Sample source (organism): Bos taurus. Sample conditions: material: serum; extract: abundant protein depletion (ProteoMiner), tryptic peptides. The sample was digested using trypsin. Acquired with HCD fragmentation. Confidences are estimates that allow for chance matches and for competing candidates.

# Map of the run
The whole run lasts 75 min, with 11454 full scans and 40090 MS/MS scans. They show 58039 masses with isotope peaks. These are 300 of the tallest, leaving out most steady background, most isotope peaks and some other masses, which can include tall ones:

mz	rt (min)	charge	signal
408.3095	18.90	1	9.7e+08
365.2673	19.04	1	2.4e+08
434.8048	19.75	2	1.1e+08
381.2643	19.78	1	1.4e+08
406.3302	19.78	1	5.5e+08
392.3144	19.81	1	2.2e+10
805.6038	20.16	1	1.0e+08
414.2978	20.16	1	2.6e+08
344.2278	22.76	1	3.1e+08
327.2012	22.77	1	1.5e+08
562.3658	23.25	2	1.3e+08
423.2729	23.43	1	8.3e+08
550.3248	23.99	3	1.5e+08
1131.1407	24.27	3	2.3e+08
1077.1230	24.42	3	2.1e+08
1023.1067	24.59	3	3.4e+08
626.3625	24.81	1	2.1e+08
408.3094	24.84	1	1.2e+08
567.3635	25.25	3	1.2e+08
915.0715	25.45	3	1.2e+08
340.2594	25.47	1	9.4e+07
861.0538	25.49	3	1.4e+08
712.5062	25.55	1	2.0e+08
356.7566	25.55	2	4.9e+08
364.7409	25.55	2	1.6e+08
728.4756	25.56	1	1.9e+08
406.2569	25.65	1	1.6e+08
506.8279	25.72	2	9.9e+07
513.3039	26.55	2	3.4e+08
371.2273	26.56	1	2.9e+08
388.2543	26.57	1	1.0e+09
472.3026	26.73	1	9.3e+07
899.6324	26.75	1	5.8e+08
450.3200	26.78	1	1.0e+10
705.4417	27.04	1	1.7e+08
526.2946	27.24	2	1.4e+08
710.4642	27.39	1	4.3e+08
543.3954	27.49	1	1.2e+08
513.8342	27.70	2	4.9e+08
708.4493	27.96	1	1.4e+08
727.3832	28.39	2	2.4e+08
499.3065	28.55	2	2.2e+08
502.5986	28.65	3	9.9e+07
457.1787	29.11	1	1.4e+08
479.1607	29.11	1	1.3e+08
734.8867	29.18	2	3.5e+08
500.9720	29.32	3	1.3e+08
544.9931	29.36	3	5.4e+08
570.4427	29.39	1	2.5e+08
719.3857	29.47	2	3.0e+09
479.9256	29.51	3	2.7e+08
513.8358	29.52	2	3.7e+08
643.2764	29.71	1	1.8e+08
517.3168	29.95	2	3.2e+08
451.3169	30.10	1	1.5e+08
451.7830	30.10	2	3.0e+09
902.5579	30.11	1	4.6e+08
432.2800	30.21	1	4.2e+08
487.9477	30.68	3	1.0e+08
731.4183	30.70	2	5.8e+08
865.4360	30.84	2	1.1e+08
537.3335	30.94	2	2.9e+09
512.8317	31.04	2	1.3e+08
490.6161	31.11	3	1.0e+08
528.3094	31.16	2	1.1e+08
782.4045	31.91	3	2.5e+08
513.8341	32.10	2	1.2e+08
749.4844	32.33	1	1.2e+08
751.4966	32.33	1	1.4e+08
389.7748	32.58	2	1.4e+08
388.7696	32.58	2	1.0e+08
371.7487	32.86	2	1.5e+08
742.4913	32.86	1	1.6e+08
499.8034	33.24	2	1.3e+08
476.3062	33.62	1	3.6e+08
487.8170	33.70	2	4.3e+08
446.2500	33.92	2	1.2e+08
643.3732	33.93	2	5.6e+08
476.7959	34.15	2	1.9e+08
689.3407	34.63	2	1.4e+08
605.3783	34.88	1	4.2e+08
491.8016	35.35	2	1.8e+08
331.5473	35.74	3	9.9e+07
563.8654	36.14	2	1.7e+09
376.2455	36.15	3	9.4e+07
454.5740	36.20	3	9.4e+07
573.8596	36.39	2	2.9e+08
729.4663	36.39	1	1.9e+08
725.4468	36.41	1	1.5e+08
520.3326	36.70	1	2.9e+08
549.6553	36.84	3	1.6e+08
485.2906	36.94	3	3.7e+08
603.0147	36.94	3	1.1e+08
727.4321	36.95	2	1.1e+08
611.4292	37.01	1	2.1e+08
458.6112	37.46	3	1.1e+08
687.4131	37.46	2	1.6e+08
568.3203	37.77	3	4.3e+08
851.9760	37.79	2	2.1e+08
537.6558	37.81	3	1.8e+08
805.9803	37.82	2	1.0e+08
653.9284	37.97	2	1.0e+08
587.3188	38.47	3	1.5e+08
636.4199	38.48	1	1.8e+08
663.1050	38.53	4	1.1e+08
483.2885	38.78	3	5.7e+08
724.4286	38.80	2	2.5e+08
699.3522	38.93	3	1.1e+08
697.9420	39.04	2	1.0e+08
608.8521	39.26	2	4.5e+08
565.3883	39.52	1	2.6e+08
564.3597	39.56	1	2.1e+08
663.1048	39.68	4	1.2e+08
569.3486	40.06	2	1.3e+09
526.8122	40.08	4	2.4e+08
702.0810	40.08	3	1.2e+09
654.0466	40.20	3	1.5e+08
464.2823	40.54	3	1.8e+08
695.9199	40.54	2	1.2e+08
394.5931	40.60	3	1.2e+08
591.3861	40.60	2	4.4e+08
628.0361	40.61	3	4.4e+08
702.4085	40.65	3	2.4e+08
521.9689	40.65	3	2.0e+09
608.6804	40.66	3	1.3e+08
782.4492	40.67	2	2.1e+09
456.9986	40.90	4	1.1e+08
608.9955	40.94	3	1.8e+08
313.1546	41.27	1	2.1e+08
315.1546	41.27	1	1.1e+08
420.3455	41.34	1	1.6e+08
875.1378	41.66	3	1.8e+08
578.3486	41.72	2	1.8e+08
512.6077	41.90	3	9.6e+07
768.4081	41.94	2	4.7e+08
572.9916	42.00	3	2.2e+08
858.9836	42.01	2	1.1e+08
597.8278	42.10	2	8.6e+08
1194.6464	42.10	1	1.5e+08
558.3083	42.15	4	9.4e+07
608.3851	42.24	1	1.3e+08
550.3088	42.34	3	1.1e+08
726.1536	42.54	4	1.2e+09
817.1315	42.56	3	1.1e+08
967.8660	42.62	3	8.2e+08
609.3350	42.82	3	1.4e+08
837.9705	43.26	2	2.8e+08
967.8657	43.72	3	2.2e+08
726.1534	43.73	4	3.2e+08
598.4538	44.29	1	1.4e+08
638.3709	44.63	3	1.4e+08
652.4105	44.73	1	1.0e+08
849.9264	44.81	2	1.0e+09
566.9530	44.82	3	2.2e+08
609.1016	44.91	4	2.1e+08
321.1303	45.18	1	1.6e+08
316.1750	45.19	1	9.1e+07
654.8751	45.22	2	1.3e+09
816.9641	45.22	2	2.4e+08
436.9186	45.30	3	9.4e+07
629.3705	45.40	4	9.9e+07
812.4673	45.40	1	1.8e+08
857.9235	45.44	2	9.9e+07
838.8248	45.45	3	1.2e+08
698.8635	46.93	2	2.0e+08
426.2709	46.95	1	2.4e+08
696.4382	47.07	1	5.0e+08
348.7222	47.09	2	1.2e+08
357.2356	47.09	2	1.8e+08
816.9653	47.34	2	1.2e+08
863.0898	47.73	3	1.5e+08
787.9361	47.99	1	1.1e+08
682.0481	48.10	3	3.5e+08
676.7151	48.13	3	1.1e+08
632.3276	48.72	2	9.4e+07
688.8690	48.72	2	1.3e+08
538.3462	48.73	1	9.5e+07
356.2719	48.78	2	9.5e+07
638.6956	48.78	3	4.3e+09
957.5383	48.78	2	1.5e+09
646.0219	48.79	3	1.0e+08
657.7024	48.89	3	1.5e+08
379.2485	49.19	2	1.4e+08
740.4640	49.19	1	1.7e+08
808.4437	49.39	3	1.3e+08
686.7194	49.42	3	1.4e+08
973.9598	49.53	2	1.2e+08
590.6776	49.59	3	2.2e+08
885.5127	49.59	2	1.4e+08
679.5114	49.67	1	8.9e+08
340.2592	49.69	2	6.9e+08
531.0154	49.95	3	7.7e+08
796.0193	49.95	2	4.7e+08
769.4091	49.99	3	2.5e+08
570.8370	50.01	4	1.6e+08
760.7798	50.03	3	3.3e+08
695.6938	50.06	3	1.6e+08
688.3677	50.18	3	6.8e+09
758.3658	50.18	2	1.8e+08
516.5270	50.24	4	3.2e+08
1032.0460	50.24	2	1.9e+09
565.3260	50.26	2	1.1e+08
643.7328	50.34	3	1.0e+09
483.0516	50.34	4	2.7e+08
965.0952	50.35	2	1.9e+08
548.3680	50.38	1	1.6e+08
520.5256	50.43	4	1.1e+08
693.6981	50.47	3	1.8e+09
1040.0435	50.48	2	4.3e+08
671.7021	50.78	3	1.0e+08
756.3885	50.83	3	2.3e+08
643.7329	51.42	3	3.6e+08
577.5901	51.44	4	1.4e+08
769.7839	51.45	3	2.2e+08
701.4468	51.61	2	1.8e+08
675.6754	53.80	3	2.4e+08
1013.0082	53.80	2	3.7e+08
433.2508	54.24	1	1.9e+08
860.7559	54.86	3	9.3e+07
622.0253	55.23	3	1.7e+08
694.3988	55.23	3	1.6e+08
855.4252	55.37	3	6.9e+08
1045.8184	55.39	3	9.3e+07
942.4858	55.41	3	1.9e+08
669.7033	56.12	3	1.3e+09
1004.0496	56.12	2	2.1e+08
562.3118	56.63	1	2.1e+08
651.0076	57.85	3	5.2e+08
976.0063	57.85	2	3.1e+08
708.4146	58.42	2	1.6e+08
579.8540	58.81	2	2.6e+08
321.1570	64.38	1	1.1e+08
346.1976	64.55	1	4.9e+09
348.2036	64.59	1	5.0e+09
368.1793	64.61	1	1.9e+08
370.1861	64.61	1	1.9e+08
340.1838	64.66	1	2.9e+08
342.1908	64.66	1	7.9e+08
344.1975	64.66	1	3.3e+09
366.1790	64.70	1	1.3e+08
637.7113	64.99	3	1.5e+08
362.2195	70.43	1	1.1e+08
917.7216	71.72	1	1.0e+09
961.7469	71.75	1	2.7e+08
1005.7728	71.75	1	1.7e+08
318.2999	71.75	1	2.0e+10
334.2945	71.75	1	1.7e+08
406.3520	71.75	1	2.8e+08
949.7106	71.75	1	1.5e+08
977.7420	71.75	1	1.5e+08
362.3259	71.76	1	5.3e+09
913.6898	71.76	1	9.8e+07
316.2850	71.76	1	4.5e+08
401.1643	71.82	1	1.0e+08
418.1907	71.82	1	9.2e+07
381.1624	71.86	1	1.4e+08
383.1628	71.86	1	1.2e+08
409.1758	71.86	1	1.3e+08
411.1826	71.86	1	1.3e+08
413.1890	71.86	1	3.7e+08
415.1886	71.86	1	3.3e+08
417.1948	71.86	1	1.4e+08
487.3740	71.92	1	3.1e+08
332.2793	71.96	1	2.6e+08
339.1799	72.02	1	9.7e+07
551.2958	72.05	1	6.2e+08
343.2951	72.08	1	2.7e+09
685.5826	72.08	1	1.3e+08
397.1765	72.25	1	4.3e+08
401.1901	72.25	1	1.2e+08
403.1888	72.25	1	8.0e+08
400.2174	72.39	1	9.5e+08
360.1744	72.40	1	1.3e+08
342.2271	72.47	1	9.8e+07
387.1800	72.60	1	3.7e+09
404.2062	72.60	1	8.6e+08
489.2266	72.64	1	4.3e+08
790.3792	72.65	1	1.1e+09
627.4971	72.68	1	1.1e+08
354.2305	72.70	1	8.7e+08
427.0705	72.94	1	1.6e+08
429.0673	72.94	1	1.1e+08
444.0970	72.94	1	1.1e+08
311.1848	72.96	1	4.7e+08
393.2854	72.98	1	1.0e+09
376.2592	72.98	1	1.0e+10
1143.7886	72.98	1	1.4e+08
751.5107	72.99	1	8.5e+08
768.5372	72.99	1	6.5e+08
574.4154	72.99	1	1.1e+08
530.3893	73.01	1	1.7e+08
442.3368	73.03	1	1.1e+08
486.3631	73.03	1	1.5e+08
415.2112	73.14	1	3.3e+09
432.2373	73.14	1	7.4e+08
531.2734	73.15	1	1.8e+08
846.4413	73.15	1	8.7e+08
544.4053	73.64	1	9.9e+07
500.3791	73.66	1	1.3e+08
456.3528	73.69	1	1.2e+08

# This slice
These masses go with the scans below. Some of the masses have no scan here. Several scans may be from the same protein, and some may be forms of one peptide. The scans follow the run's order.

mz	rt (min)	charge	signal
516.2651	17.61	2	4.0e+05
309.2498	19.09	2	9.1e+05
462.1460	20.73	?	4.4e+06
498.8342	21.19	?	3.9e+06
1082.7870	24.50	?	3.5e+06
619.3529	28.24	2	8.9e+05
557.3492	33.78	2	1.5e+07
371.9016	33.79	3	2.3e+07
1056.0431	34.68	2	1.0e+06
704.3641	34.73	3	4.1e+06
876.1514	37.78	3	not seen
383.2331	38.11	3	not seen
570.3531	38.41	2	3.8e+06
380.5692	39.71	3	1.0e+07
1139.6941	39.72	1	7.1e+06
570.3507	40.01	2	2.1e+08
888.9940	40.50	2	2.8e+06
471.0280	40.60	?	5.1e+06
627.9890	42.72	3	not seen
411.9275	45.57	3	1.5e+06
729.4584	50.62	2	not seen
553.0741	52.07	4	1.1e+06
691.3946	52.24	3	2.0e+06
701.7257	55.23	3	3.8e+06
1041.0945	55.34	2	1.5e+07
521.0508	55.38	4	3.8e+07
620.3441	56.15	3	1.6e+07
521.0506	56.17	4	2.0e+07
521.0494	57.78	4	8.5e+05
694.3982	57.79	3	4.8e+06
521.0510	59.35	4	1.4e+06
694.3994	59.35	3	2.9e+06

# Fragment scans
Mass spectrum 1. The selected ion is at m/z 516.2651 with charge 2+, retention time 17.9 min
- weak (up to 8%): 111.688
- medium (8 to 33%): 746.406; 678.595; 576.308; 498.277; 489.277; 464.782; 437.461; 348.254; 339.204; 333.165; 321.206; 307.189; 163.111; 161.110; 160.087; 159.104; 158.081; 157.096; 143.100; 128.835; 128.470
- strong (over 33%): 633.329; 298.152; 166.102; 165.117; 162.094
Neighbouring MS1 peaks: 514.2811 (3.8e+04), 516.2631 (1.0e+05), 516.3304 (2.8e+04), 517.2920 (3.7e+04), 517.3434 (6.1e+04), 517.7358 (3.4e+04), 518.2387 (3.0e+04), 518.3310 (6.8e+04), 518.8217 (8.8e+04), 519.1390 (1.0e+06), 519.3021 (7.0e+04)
Assigned peaks: no assignments
Call: no confident match

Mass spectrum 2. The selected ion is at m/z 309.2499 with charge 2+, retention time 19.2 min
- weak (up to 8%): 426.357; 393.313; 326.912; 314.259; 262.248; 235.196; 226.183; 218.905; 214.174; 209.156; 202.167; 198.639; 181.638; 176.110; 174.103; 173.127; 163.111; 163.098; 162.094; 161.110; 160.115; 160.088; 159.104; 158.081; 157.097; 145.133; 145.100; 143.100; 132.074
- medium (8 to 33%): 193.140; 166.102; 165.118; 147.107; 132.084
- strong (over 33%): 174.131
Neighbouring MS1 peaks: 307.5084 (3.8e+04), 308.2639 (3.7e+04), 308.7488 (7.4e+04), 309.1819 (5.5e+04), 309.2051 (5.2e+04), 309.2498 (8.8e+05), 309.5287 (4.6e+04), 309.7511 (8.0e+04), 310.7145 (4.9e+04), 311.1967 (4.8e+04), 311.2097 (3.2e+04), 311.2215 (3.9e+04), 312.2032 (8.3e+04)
Assigned peaks: no assignments
Call: no peptide assigned

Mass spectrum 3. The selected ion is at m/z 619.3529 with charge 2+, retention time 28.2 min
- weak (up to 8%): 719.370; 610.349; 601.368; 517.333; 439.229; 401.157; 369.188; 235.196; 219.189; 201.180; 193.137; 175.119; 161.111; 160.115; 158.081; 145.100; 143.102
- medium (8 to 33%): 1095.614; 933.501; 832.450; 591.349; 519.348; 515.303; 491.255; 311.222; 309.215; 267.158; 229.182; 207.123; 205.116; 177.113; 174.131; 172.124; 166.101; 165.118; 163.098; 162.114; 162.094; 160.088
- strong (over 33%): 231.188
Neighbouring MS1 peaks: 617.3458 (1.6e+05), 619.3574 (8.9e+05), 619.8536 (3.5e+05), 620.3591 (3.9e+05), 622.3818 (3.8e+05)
Assigned peaks: y_1 (175.119), y_5 (491.255), y_7 (719.370), y_8 (832.450), b_2 (519.348), prec-18^2 (610.349)
Call: (+304.21)-TLIDGATSR, probability 40%

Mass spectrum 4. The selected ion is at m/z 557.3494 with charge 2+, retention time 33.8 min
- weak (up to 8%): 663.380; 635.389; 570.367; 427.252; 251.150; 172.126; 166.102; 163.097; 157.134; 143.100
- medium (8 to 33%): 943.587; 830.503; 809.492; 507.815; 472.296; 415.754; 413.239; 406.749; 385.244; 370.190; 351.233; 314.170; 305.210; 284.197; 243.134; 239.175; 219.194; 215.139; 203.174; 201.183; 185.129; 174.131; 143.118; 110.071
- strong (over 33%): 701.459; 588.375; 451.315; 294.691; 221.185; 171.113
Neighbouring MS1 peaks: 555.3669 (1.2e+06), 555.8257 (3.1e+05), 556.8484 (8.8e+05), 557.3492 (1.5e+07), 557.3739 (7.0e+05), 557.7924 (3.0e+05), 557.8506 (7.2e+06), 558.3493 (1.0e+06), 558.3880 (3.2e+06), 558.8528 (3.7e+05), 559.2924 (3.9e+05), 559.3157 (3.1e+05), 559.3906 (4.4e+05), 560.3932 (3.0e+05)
Assigned peaks: y_1 (451.315), y_2 (588.375), y_3 (701.459), y_4 (830.503), y_4^2 (415.754), y_5 (943.587), y_5^2 (472.296), y_6^2 (507.815), b_2 (171.113), b_3 (284.197), b_4 (413.239), b_6 (663.380), y_2-18 (570.367), y_4-18^2 (406.749), a_2 (143.118), a_4 (385.244), a_6 (635.389), internal-AL-28 (157.134), internal-AL (185.129), internal-LE-28 (215.139), internal-LE (243.134), internal-LH (251.150), internal-ALE (314.170), internal-ALEL (427.252), Imm-H (110.071), intact tag (305.210)
Call: VALELHK(+304.21), probability 99%
Protein: Sushi domain-containing protein (G3N0S9, Bos taurus)

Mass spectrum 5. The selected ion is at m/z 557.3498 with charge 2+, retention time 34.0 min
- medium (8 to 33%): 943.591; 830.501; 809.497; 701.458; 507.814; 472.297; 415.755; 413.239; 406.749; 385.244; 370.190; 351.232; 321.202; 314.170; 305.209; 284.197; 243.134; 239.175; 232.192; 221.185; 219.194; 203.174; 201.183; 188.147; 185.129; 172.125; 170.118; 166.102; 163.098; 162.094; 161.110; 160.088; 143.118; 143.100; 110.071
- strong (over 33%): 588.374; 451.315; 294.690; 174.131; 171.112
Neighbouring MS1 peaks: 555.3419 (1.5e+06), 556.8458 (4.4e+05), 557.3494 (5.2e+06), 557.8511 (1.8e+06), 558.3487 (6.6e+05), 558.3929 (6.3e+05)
The same precursor as scan 4 and at about the same time. Shared peaks include that scan's y_1, y_2, y_3, y_4, y_4^2, y_5, y_5^2 and y_6^2.
Assigned peaks: y_1 (451.315), y_2 (588.374), y_3 (701.458), y_4 (830.501), y_4^2 (415.755), y_5 (943.591), y_5^2 (472.297), y_6^2 (507.814), b_2 (171.112), b_3 (284.197), b_4 (413.239), y_4-18^2 (406.749), a_2 (143.118), a_4 (385.244), internal-AL (185.129), internal-LE (243.134), internal-ALE (314.170), Imm-H (110.071)
Call: VALELHK(+304.21), probability 99%
Protein: Sushi domain-containing protein (G3N0S9, Bos taurus)

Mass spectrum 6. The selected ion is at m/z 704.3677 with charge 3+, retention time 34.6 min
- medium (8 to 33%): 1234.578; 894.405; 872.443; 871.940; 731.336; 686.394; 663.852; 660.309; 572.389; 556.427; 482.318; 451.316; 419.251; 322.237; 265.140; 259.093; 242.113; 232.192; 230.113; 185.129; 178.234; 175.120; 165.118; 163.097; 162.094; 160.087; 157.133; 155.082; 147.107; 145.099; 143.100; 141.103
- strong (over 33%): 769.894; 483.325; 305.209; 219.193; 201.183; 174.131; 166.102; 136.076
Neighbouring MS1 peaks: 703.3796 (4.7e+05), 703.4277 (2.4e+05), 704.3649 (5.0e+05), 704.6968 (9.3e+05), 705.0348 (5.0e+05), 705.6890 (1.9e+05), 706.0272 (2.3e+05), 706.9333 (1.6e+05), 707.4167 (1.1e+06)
Assigned peaks: y_1 (175.120), y_5 (660.309), y_6 (731.336), y_7 (894.405), y_8^2 (663.852), y_10^2 (769.894), y_12^2 (871.940), b_2 (185.129), a_2 (157.133), internal-SPG (242.113), Imm-Y (136.076), intact tag (305.209), y_12^2 isotope (872.443)
Call: LASPGFPDK(+304.21)YANNQER, probability 99%
Protein: Complement C1s subcomponent (MASP2, E1BJ49, Bos taurus)

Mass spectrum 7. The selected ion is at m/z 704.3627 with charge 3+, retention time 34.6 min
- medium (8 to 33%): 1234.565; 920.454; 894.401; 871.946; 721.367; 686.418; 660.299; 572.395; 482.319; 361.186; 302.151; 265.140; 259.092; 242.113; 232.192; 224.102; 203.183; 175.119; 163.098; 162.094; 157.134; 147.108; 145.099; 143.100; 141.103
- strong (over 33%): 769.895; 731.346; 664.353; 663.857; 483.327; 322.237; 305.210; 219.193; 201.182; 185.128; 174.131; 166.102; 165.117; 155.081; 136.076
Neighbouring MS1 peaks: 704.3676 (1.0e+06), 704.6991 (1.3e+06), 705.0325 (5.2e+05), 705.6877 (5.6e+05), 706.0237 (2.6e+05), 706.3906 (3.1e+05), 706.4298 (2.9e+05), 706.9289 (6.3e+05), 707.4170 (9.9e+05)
Same precursor as scan 6 and at about the same time. The peaks in common include scan 6's b_2, y_1, y_5, y_6, y_7, y_8^2, y_10^2 and y_12^2.
Assigned peaks: y_1 (175.119), y_5 (660.299), y_6 (731.346), y_7 (894.401), y_8^2 (663.857), y_9^2 (721.367), y_10^2 (769.895), y_12^2 (871.946), y_13^2 (920.454), b_2 (185.128), a_2 (157.134), internal-SPG-18 (224.102), internal-SPG (242.113), internal-PGF (302.151), Imm-Y (136.076), intact tag (305.210), y_8^2 isotope (664.353)
Call: LASPGFPDK(+304.21)YANNQER, probability 99%
Protein: Complement C1s subcomponent (MASP2, E1BJ49, Bos taurus)

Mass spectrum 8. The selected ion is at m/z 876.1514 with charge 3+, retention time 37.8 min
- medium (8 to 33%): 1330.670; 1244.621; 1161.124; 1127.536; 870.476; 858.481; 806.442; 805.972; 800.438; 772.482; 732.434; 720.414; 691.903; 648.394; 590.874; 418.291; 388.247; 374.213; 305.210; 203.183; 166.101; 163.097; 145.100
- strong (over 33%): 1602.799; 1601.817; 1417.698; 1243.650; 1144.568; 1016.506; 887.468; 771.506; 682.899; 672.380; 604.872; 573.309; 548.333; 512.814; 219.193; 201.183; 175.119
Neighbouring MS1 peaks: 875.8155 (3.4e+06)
Assigned peaks: no assignments
Call: unassigned
Some peaks fit a peptide that may have been co-isolated: (+304.21)-TAK(+304.21)DALSSVQESQVAQQAR (3+, m/z 875.82): y_1 (175.119), y_3 (374.213), y_5 (573.309), y_6 (672.380), y_7 (800.438), y_8 (887.468), y_9 (1016.506), y_10 (1144.568), y_12 (1330.670), y_13 (1417.698), y_15 (1601.817)

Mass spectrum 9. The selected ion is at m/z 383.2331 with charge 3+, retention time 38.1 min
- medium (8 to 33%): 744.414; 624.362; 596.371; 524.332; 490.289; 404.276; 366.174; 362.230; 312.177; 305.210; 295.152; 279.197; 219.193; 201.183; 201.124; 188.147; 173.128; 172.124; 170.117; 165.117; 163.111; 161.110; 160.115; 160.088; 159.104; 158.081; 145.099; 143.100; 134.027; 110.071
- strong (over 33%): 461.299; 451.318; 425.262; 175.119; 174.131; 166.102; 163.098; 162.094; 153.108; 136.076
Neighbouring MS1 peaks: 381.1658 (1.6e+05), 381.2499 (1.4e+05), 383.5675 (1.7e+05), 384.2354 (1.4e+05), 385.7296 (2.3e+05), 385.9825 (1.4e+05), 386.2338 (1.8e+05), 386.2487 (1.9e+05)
Assigned peaks: y_1 (175.119), y_2 (312.177), y_3 (425.262), y_4 (524.332), y_6 (744.414), b_1 (404.276), b_2 (461.299), b_3 (624.362), y_2-17 (295.152), a_3 (596.371), Imm-H (110.071), Imm-Y (136.076), intact tag (305.210)
Call: (+304.21)-VGYVLHR, probability 99%
Protein: Complement C1s subcomponent (MASP2, E1BJ49, Bos taurus)

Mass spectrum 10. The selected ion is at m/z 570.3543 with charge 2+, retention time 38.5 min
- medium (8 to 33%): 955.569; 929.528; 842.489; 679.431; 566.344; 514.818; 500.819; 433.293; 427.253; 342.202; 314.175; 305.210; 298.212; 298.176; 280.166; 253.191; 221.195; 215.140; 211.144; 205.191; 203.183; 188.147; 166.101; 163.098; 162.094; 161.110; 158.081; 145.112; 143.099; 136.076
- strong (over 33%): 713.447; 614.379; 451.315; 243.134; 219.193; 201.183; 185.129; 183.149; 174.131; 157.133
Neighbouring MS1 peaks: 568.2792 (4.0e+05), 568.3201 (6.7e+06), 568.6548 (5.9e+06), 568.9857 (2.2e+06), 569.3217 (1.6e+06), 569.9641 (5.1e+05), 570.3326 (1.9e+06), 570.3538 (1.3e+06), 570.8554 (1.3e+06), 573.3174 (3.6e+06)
Assigned peaks: y_1 (451.315), y_2 (614.379), y_3 (713.447), y_4 (842.489), y_5 (955.569), b_2 (185.129), b_3 (298.212), b_4 (427.253), a_2 (157.133), internal-LE-28 (215.140), internal-LE (243.134), internal-LEV (342.202), Imm-Y (136.076), intact tag (305.210)
Call: LALEVYK(+304.21), probability 99%
Protein: C4b-binding protein alpha chain (C4BPA, Q28065, Bos taurus)

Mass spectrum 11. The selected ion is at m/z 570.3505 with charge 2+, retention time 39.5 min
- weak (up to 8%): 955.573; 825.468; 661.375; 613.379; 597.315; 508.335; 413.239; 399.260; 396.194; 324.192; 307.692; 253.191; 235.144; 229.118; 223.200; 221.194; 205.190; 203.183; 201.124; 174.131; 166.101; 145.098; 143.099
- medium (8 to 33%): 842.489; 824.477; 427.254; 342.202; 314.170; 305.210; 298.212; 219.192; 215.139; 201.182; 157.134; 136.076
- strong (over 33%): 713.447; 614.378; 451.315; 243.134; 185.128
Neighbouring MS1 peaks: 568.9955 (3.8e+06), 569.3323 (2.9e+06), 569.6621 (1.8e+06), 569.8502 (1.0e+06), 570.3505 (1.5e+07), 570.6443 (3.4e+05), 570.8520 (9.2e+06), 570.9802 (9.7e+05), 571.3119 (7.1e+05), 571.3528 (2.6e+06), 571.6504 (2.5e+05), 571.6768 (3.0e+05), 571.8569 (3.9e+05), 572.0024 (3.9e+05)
Same precursor as scan 10. Shared peaks include scan 10's b_2, b_3, b_4, y_1, y_2, y_3, y_4 and y_5.
Assigned peaks: y_1 (451.315), y_2 (614.378), y_3 (713.447), y_4 (842.489), y_5 (955.573), b_2 (185.128), b_3 (298.212), b_4 (427.254), y_4-18 (824.477), y_4-17 (825.468), y_4-17^2 (413.239), a_2 (157.134), a_4 (399.260), internal-EV-28 (201.124), internal-LE-28 (215.139), internal-EV (229.118), internal-LE (243.134), internal-ALE (314.170), internal-LEV-18 (324.192), internal-LEV (342.202), Imm-Y (136.076), intact tag (305.210)
Call: LALEVYK(+304.21), probability 98%
Protein: C4b-binding protein alpha chain (C4BPA, Q28065, Bos taurus)

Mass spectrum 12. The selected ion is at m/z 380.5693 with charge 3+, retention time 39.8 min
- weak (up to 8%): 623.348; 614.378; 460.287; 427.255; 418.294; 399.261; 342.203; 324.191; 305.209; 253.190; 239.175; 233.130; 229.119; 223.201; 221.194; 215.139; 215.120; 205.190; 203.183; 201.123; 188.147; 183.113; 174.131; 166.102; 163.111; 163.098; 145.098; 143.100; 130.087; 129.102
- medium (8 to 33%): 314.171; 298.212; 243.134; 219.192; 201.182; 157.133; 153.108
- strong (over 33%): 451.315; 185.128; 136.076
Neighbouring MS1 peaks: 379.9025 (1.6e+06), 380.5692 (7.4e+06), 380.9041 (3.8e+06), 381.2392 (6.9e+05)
Same neutral mass as scan 11, in a different charge state and at about the same time. Recurring here: that scan's b_2, b_3, b_4, y_1 and y_2.
Assigned peaks: y_1 (451.315), y_2 (614.378), b_2 (185.128), b_3 (298.212), b_4 (427.255), a_2 (157.133), a_4 (399.261), internal-EV-28 (201.123), internal-LE-28 (215.139), internal-EV (229.119), internal-LE (243.134), internal-ALE (314.171), internal-LEV-18 (324.191), internal-LEV (342.203), Imm-Y (136.076)
Call: LALEVYK(+304.21), probability 98%
Protein: C4b-binding protein alpha chain (C4BPA, Q28065, Bos taurus)

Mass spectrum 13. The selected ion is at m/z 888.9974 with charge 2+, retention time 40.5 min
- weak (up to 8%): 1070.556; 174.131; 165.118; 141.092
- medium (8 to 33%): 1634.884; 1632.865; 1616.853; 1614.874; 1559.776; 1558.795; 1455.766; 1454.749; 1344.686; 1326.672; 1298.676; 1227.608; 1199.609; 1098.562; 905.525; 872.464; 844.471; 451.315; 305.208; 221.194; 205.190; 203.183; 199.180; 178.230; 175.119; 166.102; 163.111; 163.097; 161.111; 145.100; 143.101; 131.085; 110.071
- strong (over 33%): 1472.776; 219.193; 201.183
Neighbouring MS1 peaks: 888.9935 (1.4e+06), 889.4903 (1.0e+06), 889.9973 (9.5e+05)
Assigned peaks: y_1 (451.315), y_5 (905.525), b_7 (872.464), b_9 (1098.562), b_10 (1227.608), b_11 (1326.672), a_2 (199.180), a_7 (844.471), a_10 (1199.609), a_11 (1298.676)
Call: LLQC[+58.0055]LSRPEEVK[+304.2054], probability 55%
Protein: C4b-binding protein alpha chain (C4BPA, Q28065, Bos taurus), if the peptide is right

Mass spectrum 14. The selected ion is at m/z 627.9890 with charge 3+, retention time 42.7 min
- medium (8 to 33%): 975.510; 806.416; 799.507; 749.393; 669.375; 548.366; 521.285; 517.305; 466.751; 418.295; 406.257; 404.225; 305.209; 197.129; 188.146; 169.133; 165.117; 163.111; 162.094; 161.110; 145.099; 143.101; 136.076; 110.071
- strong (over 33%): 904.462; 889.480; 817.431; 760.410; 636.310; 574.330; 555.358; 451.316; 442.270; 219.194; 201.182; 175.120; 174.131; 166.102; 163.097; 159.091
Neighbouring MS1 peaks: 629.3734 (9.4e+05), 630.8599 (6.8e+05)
Assigned peaks: y_1 (175.120), y_3 (404.225), y_4 (517.305), y_5 (574.330), y_6 (760.410), y_7 (817.431), y_8 (904.462), y_9 (975.510), b_1 (406.257), b_2 (521.285), b_3 (636.310), b_4 (749.393), b_5 (806.416), Imm-W (159.091), intact tag (305.209)
Call: (+304.21)-TN(+0.98)DIGTASGWGLTQR, probability 99%
Protein: Complement C1s subcomponent (MASP2, E1BJ49, Bos taurus)

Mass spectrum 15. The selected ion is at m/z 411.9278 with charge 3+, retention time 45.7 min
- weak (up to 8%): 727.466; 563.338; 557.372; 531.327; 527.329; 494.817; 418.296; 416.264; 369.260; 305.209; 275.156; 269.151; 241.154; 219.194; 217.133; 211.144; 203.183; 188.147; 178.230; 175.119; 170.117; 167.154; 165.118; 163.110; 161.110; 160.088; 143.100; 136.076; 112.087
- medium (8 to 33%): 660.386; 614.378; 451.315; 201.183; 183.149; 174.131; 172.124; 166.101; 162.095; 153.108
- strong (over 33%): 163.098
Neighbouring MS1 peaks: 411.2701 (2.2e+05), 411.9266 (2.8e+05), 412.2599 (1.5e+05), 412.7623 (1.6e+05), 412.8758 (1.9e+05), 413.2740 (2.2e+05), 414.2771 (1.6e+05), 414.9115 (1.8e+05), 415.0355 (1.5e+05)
Assigned peaks: y_1 (175.119), y_4 (416.264), y_5 (563.338), y_6 (660.386), b_1 (418.296), b_6^2 (494.817), b_2-17 (557.372), Imm-R-17 (112.087)
Call: (+304.21)-LRPFLGAR, probability 85%
Protein: Transmembrane protein 131 (TMEM131, A0AAA9SAB7, Bos taurus)

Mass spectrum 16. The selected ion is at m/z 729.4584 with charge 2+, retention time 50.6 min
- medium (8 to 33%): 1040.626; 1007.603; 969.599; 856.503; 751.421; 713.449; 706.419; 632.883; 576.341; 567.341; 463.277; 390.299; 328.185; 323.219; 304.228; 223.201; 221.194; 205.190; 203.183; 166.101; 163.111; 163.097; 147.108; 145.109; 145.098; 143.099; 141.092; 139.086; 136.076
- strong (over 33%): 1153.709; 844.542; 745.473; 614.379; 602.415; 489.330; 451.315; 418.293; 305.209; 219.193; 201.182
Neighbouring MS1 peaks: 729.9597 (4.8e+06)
Relative to scan 10, this peptide measures about 318.21 Da heavier. Recurring here: scan 10's y_1, y_2 and y_3. Moved by the same mass: scan 10's b_4 to 745.473.
Assigned peaks: y_1 (451.315), y_2 (614.379), y_3 (713.449), y_4 (856.503), y_6 (1040.626), b_1 (418.293), b_2 (489.330), b_3 (602.415), b_4 (745.473), b_5 (844.542), b_6 (1007.603), a_1 (390.299), internal-ALE(+14.02) (328.185), Imm-Y (136.076), intact tag (305.209)
Call: (+304.21)-LALE(+14.02)VYK(+304.21), probability 90%
Protein: C4b-binding protein alpha chain (C4BPA, Q28065, Bos taurus)

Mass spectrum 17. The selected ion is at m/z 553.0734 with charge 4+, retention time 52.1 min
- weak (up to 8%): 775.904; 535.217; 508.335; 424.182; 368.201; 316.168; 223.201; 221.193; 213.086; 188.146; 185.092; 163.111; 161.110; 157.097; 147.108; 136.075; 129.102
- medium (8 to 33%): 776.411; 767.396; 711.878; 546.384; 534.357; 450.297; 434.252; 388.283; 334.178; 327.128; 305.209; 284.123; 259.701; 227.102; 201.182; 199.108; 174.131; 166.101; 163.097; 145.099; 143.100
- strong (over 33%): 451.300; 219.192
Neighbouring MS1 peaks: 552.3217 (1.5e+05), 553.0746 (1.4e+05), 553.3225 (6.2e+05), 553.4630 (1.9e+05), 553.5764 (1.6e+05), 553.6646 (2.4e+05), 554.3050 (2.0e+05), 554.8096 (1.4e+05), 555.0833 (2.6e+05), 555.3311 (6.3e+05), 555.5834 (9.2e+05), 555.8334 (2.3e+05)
Assigned peaks: y_9^2 (711.878), y_10^2 (775.904), b_2 (546.384), y_10-17^2 (767.396), y_10^2 isotope (776.411)
Call: K[+304.2054]LLQC[+58.0055]LSRPEEVK[+304.2054], probability 35%
Protein: C4b-binding protein alpha chain (C4BPA, Q28065, Bos taurus), if the peptide is right

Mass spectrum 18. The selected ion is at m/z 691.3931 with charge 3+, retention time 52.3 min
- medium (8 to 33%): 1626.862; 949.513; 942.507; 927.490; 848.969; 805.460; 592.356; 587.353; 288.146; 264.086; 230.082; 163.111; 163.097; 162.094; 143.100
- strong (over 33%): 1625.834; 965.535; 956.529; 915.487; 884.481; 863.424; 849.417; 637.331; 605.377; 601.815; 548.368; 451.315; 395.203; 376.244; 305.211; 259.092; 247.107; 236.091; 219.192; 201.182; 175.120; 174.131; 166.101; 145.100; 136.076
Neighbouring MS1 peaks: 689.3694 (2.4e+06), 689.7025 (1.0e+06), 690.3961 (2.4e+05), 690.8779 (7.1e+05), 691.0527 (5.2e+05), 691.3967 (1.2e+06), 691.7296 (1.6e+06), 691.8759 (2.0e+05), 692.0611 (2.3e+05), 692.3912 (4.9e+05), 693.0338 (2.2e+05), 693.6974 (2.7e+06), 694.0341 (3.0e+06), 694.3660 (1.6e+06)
Assigned peaks: no assignments
Call: unidentified

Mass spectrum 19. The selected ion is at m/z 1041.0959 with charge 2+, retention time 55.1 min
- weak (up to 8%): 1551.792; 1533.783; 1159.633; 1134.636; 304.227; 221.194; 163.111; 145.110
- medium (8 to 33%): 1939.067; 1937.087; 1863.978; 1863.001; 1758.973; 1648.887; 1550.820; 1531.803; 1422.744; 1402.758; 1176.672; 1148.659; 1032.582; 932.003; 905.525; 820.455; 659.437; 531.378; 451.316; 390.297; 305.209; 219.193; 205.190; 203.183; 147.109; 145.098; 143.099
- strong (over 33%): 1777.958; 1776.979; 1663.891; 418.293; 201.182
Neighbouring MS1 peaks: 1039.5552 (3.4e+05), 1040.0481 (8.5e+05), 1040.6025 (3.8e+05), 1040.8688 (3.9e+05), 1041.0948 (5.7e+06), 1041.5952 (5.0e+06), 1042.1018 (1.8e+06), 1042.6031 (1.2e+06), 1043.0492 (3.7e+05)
Assigned peaks: y_1 (451.316), y_5 (905.525), y_7 (1148.659), y_9 (1422.744), y_10 (1550.820), y_11 (1663.891), b_1 (418.293), b_2 (531.378), b_3 (659.437), b_4 (820.455), b_7 (1176.672), b_9 (1402.758), b_10 (1531.803), y_10-17 (1533.783), b_7-17 (1159.633), a_1 (390.297), prec-17^2 (1032.582), intact tag (305.209)
Call: [+304.2054]-LLQC[+58.0055]LSRPEEVK[+304.2054], probability 90%
Protein: C4b-binding protein alpha chain (C4BPA, Q28065, Bos taurus)

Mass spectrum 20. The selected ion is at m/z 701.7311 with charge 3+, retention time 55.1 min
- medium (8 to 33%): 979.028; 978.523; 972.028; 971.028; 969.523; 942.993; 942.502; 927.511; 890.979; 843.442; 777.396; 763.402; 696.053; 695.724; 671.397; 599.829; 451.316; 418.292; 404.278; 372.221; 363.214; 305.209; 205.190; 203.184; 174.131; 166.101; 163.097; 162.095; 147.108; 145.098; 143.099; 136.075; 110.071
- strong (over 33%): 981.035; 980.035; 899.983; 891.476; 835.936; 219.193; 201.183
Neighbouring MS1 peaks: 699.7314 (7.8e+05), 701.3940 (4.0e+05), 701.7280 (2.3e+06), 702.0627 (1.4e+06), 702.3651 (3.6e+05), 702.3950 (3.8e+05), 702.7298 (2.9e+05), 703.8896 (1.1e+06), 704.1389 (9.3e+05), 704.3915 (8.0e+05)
Assigned peaks: no assignments
Call: no confident match

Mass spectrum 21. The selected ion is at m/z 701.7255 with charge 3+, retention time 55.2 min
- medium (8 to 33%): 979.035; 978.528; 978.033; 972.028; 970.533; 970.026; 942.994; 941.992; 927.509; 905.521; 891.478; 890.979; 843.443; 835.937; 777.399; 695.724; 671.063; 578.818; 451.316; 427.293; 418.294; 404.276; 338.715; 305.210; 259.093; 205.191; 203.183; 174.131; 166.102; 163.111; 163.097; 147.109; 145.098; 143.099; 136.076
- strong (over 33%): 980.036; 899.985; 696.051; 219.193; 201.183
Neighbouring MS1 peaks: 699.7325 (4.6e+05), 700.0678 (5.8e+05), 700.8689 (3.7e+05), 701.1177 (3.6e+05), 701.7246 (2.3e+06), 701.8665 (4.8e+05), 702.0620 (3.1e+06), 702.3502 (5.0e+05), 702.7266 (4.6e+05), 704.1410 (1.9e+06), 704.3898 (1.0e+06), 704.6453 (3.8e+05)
Assigned peaks: y_1 (451.316), y_5 (927.509), y_11^2 (843.443), b_1 (418.294), b_10^2 (777.399), prec-18^3 (695.724), prec-17^3 (696.051), intact tag (305.210)
Call: (+304.21)-LLQC(+58.01)LSRPEEVK(+304.21) with a sodium ion in place of a proton (+21.982 Da); the site is not settled, probability 30%
Protein: C4b-binding protein alpha chain (C4BPA, Q28065, Bos taurus), if the peptide is right

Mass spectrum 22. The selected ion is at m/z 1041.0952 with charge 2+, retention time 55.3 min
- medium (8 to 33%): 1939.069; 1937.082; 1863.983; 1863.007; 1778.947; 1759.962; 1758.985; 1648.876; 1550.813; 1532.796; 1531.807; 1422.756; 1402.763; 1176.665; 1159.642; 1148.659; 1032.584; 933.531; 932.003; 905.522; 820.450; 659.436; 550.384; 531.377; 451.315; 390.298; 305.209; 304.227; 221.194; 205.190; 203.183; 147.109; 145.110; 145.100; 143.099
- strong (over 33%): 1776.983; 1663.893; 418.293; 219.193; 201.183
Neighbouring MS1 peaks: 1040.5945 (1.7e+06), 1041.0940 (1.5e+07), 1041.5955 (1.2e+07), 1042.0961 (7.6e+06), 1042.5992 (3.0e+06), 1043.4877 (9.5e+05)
Same precursor as scan 19 and at about the same time. Recurring here: scan 19's b_9, b_10, y_1, y_5, y_7, y_9, y_10 and y_11.
Assigned peaks: y_1 (451.315), y_2 (550.384), y_5 (905.522), y_7 (1148.659), y_9 (1422.756), y_10 (1550.813), y_11 (1663.893), b_1 (418.293), b_2 (531.377), b_3 (659.436), b_4 (820.450), b_5 (933.531), b_7 (1176.665), b_9 (1402.763), b_10 (1531.807), y_10-18 (1532.796), b_7-17 (1159.642), a_1 (390.298), prec-17^2 (1032.584)
Call: [+304.2054]-LLQC[+58.0055]LSRPEEVK[+304.2054], probability 90%
Protein: C4b-binding protein alpha chain (C4BPA, Q28065, Bos taurus)

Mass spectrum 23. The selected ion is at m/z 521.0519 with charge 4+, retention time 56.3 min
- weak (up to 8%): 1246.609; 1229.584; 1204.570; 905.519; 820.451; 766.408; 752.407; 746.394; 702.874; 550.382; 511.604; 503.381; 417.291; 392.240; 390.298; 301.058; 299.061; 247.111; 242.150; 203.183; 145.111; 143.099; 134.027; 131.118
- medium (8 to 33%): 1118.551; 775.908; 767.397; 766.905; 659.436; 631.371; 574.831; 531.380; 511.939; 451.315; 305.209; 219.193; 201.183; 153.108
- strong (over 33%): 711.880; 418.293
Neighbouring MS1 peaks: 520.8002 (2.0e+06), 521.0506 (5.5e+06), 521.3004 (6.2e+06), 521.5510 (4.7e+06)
Same neutral mass as scan 19, in a different charge state. Recurring here: that scan's b_1, b_2, b_3, b_4, y_1 and y_5.
Assigned peaks: y_1 (451.315), y_2 (550.382), y_5 (905.519), y_7^2 (574.831), y_8^2 (631.371), y_9^2 (711.880), y_10^2 (775.908), b_1 (418.293), b_2 (531.380), b_3 (659.436), b_4 (820.451), b_10^2 (766.408), y_9-18^2 (702.874), y_10-18^2 (766.905), y_10-17^2 (767.397), a_1 (390.298), a_2 (503.381), internal-LQ (242.150), intact tag (305.209)
Call: [+304.2054]-LLQC[+58.0055]LSRPEEVK[+304.2054], probability 90%
Protein: C4b-binding protein alpha chain (C4BPA, Q28065, Bos taurus)

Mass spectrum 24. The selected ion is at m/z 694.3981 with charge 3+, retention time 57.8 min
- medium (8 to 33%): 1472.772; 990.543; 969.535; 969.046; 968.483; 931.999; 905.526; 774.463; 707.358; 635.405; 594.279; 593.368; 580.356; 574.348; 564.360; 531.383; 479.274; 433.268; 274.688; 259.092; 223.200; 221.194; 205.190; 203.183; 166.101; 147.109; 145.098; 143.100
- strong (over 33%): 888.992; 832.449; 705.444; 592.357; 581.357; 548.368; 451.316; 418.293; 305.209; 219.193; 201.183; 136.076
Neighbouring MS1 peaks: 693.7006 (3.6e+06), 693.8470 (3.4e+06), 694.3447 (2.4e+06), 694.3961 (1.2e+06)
The same neutral mass as scan 22, at another charge, but 2 min later. Shared peaks include scan 22's b_1, b_2, y_1 and y_5.
Assigned peaks: y_1 (451.316), y_5 (905.526), y_11^2 (832.449), b_1 (418.293), b_2 (531.383), intact tag (305.209)
Call: [+304.2054]-LLQC[+58.0055]LSRPEEVK[+304.2054], probability 90%
Protein: C4b-binding protein alpha chain (C4BPA, Q28065, Bos taurus)

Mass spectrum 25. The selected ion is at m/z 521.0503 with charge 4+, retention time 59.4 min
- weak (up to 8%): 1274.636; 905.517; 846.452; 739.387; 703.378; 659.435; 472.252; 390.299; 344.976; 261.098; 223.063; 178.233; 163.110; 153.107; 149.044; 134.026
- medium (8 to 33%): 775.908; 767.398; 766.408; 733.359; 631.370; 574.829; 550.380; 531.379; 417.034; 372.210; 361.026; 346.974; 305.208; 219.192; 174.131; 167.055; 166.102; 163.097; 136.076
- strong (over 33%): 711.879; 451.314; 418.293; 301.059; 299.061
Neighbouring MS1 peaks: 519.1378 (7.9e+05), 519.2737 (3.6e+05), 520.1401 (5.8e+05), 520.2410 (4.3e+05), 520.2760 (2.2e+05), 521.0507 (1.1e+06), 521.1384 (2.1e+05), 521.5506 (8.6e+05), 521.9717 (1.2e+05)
The same neutral mass as scan 24, in a different charge state, but 2 min later. The peaks in common include scan 24's b_1, b_2, y_1 and y_5.
Assigned peaks: y_1 (451.314), y_2 (550.380), y_5 (905.517), y_7^2 (574.829), y_8^2 (631.370), y_9^2 (711.879), y_10^2 (775.908), b_1 (418.293), b_2 (531.379), b_3 (659.435), b_10^2 (766.408), y_10-17^2 (767.398), a_1 (390.299), intact tag (305.208)
Call: [+304.2054]-LLQC[+58.0055]LSRPEEVK[+304.2054], probability 90%
Protein: C4b-binding protein alpha chain (C4BPA, Q28065, Bos taurus)

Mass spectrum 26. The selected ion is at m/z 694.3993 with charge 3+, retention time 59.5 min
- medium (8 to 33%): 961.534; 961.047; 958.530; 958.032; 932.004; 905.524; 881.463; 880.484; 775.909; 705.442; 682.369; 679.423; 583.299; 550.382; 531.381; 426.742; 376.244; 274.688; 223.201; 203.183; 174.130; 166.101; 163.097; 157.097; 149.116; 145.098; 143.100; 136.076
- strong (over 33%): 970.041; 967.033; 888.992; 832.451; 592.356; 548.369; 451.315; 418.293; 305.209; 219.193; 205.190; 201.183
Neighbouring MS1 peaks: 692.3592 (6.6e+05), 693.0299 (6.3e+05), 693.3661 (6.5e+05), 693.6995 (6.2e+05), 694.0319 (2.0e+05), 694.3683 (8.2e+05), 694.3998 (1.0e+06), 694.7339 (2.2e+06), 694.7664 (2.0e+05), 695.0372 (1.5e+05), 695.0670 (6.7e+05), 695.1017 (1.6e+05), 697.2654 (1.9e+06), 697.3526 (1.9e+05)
The same neutral mass as scan 22, in a different charge state, but 4 min later. Recurring here: scan 22's b_1, b_2, y_1, y_2 and y_5.
Assigned peaks: y_1 (451.315), y_2 (550.382), y_3 (679.423), y_5 (905.524), y_10^2 (775.909), y_11^2 (832.451), b_1 (418.293), b_2 (531.381), intact tag (305.209)
Call: [+304.2054]-LLQC[+58.0055]LSRPEEVK[+304.2054], probability 90%
Protein: C4b-binding protein alpha chain (C4BPA, Q28065, Bos taurus)

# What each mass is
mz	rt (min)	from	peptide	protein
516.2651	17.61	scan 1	no label	-
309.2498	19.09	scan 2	no label	-
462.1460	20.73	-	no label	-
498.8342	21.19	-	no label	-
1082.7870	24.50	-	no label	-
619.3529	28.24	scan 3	(+304.21)-TLIDGATSR (only a guess)	-
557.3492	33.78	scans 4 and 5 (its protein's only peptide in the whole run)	VALELHK(+304.21)	Sushi domain-containing protein (G3N0S9) (rests on one peptide)
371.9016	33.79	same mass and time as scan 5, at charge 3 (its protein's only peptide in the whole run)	VALELHK(+304.21)	Sushi domain-containing protein (G3N0S9) (rests on one peptide)
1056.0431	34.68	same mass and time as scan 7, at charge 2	LASPGFPDK(+304.21)YANNQER	MASP2
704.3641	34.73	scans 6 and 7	LASPGFPDK(+304.21)YANNQER	MASP2
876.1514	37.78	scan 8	no label	-
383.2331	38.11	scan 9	(+304.21)-VGYVLHR	MASP2
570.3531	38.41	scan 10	LALEVYK(+304.21)	C4BPA
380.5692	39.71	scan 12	LALEVYK(+304.21)	C4BPA
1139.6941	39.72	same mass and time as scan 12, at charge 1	LALEVYK(+304.21)	C4BPA
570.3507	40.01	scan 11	LALEVYK(+304.21)	C4BPA
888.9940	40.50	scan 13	LLQC[+58.0055]LSRPEEVK[+304.2054] (uncertain)	C4BPA, if the peptide is right
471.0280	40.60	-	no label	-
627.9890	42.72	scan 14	(+304.21)-TN(+0.98)DIGTASGWGLTQR	MASP2
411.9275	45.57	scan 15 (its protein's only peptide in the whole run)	(+304.21)-LRPFLGAR	TMEM131 (rests on one peptide)
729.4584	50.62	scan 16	(+304.21)-LALE(+14.02)VYK(+304.21)	C4BPA
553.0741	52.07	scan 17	K[+304.2054]LLQC[+58.0055]LSRPEEVK[+304.2054] (only a guess)	C4BPA, if the peptide is right
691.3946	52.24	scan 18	no label	-
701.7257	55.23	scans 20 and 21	(+304.21)-LLQC(+58.01)LSRPEEVK(+304.21) and a sodium ion in place of a proton (+21.982 Da), position not fixed by the fragments (only a guess)	C4BPA, if the peptide is right
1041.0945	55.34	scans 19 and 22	[+304.2054]-LLQC[+58.0055]LSRPEEVK[+304.2054]	C4BPA
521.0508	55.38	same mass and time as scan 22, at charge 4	[+304.2054]-LLQC[+58.0055]LSRPEEVK[+304.2054]	C4BPA
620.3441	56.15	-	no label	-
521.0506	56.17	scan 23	[+304.2054]-LLQC[+58.0055]LSRPEEVK[+304.2054]	C4BPA
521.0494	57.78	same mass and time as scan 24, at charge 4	[+304.2054]-LLQC[+58.0055]LSRPEEVK[+304.2054]	C4BPA
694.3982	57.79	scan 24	[+304.2054]-LLQC[+58.0055]LSRPEEVK[+304.2054]	C4BPA
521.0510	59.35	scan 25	[+304.2054]-LLQC[+58.0055]LSRPEEVK[+304.2054]	C4BPA
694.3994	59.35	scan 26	[+304.2054]-LLQC[+58.0055]LSRPEEVK[+304.2054]	C4BPA

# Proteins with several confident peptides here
- Scans 6, 7, 9 and 14: 3 peptides of Complement C1s subcomponent (MASP2, E1BJ49, Bos taurus). These scans cover residues 30-45, 169-175 and 563-577 of its 686 residues.
- Scans 10, 11, 12, 16, 19, 22, 23, 24, 25 and 26: 2 peptides of C4b-binding protein alpha chain (C4BPA, Q28065, Bos taurus). These scans cover residues 558-576 of its 610 residues. Scans 13, 17 and 21 may belong here too.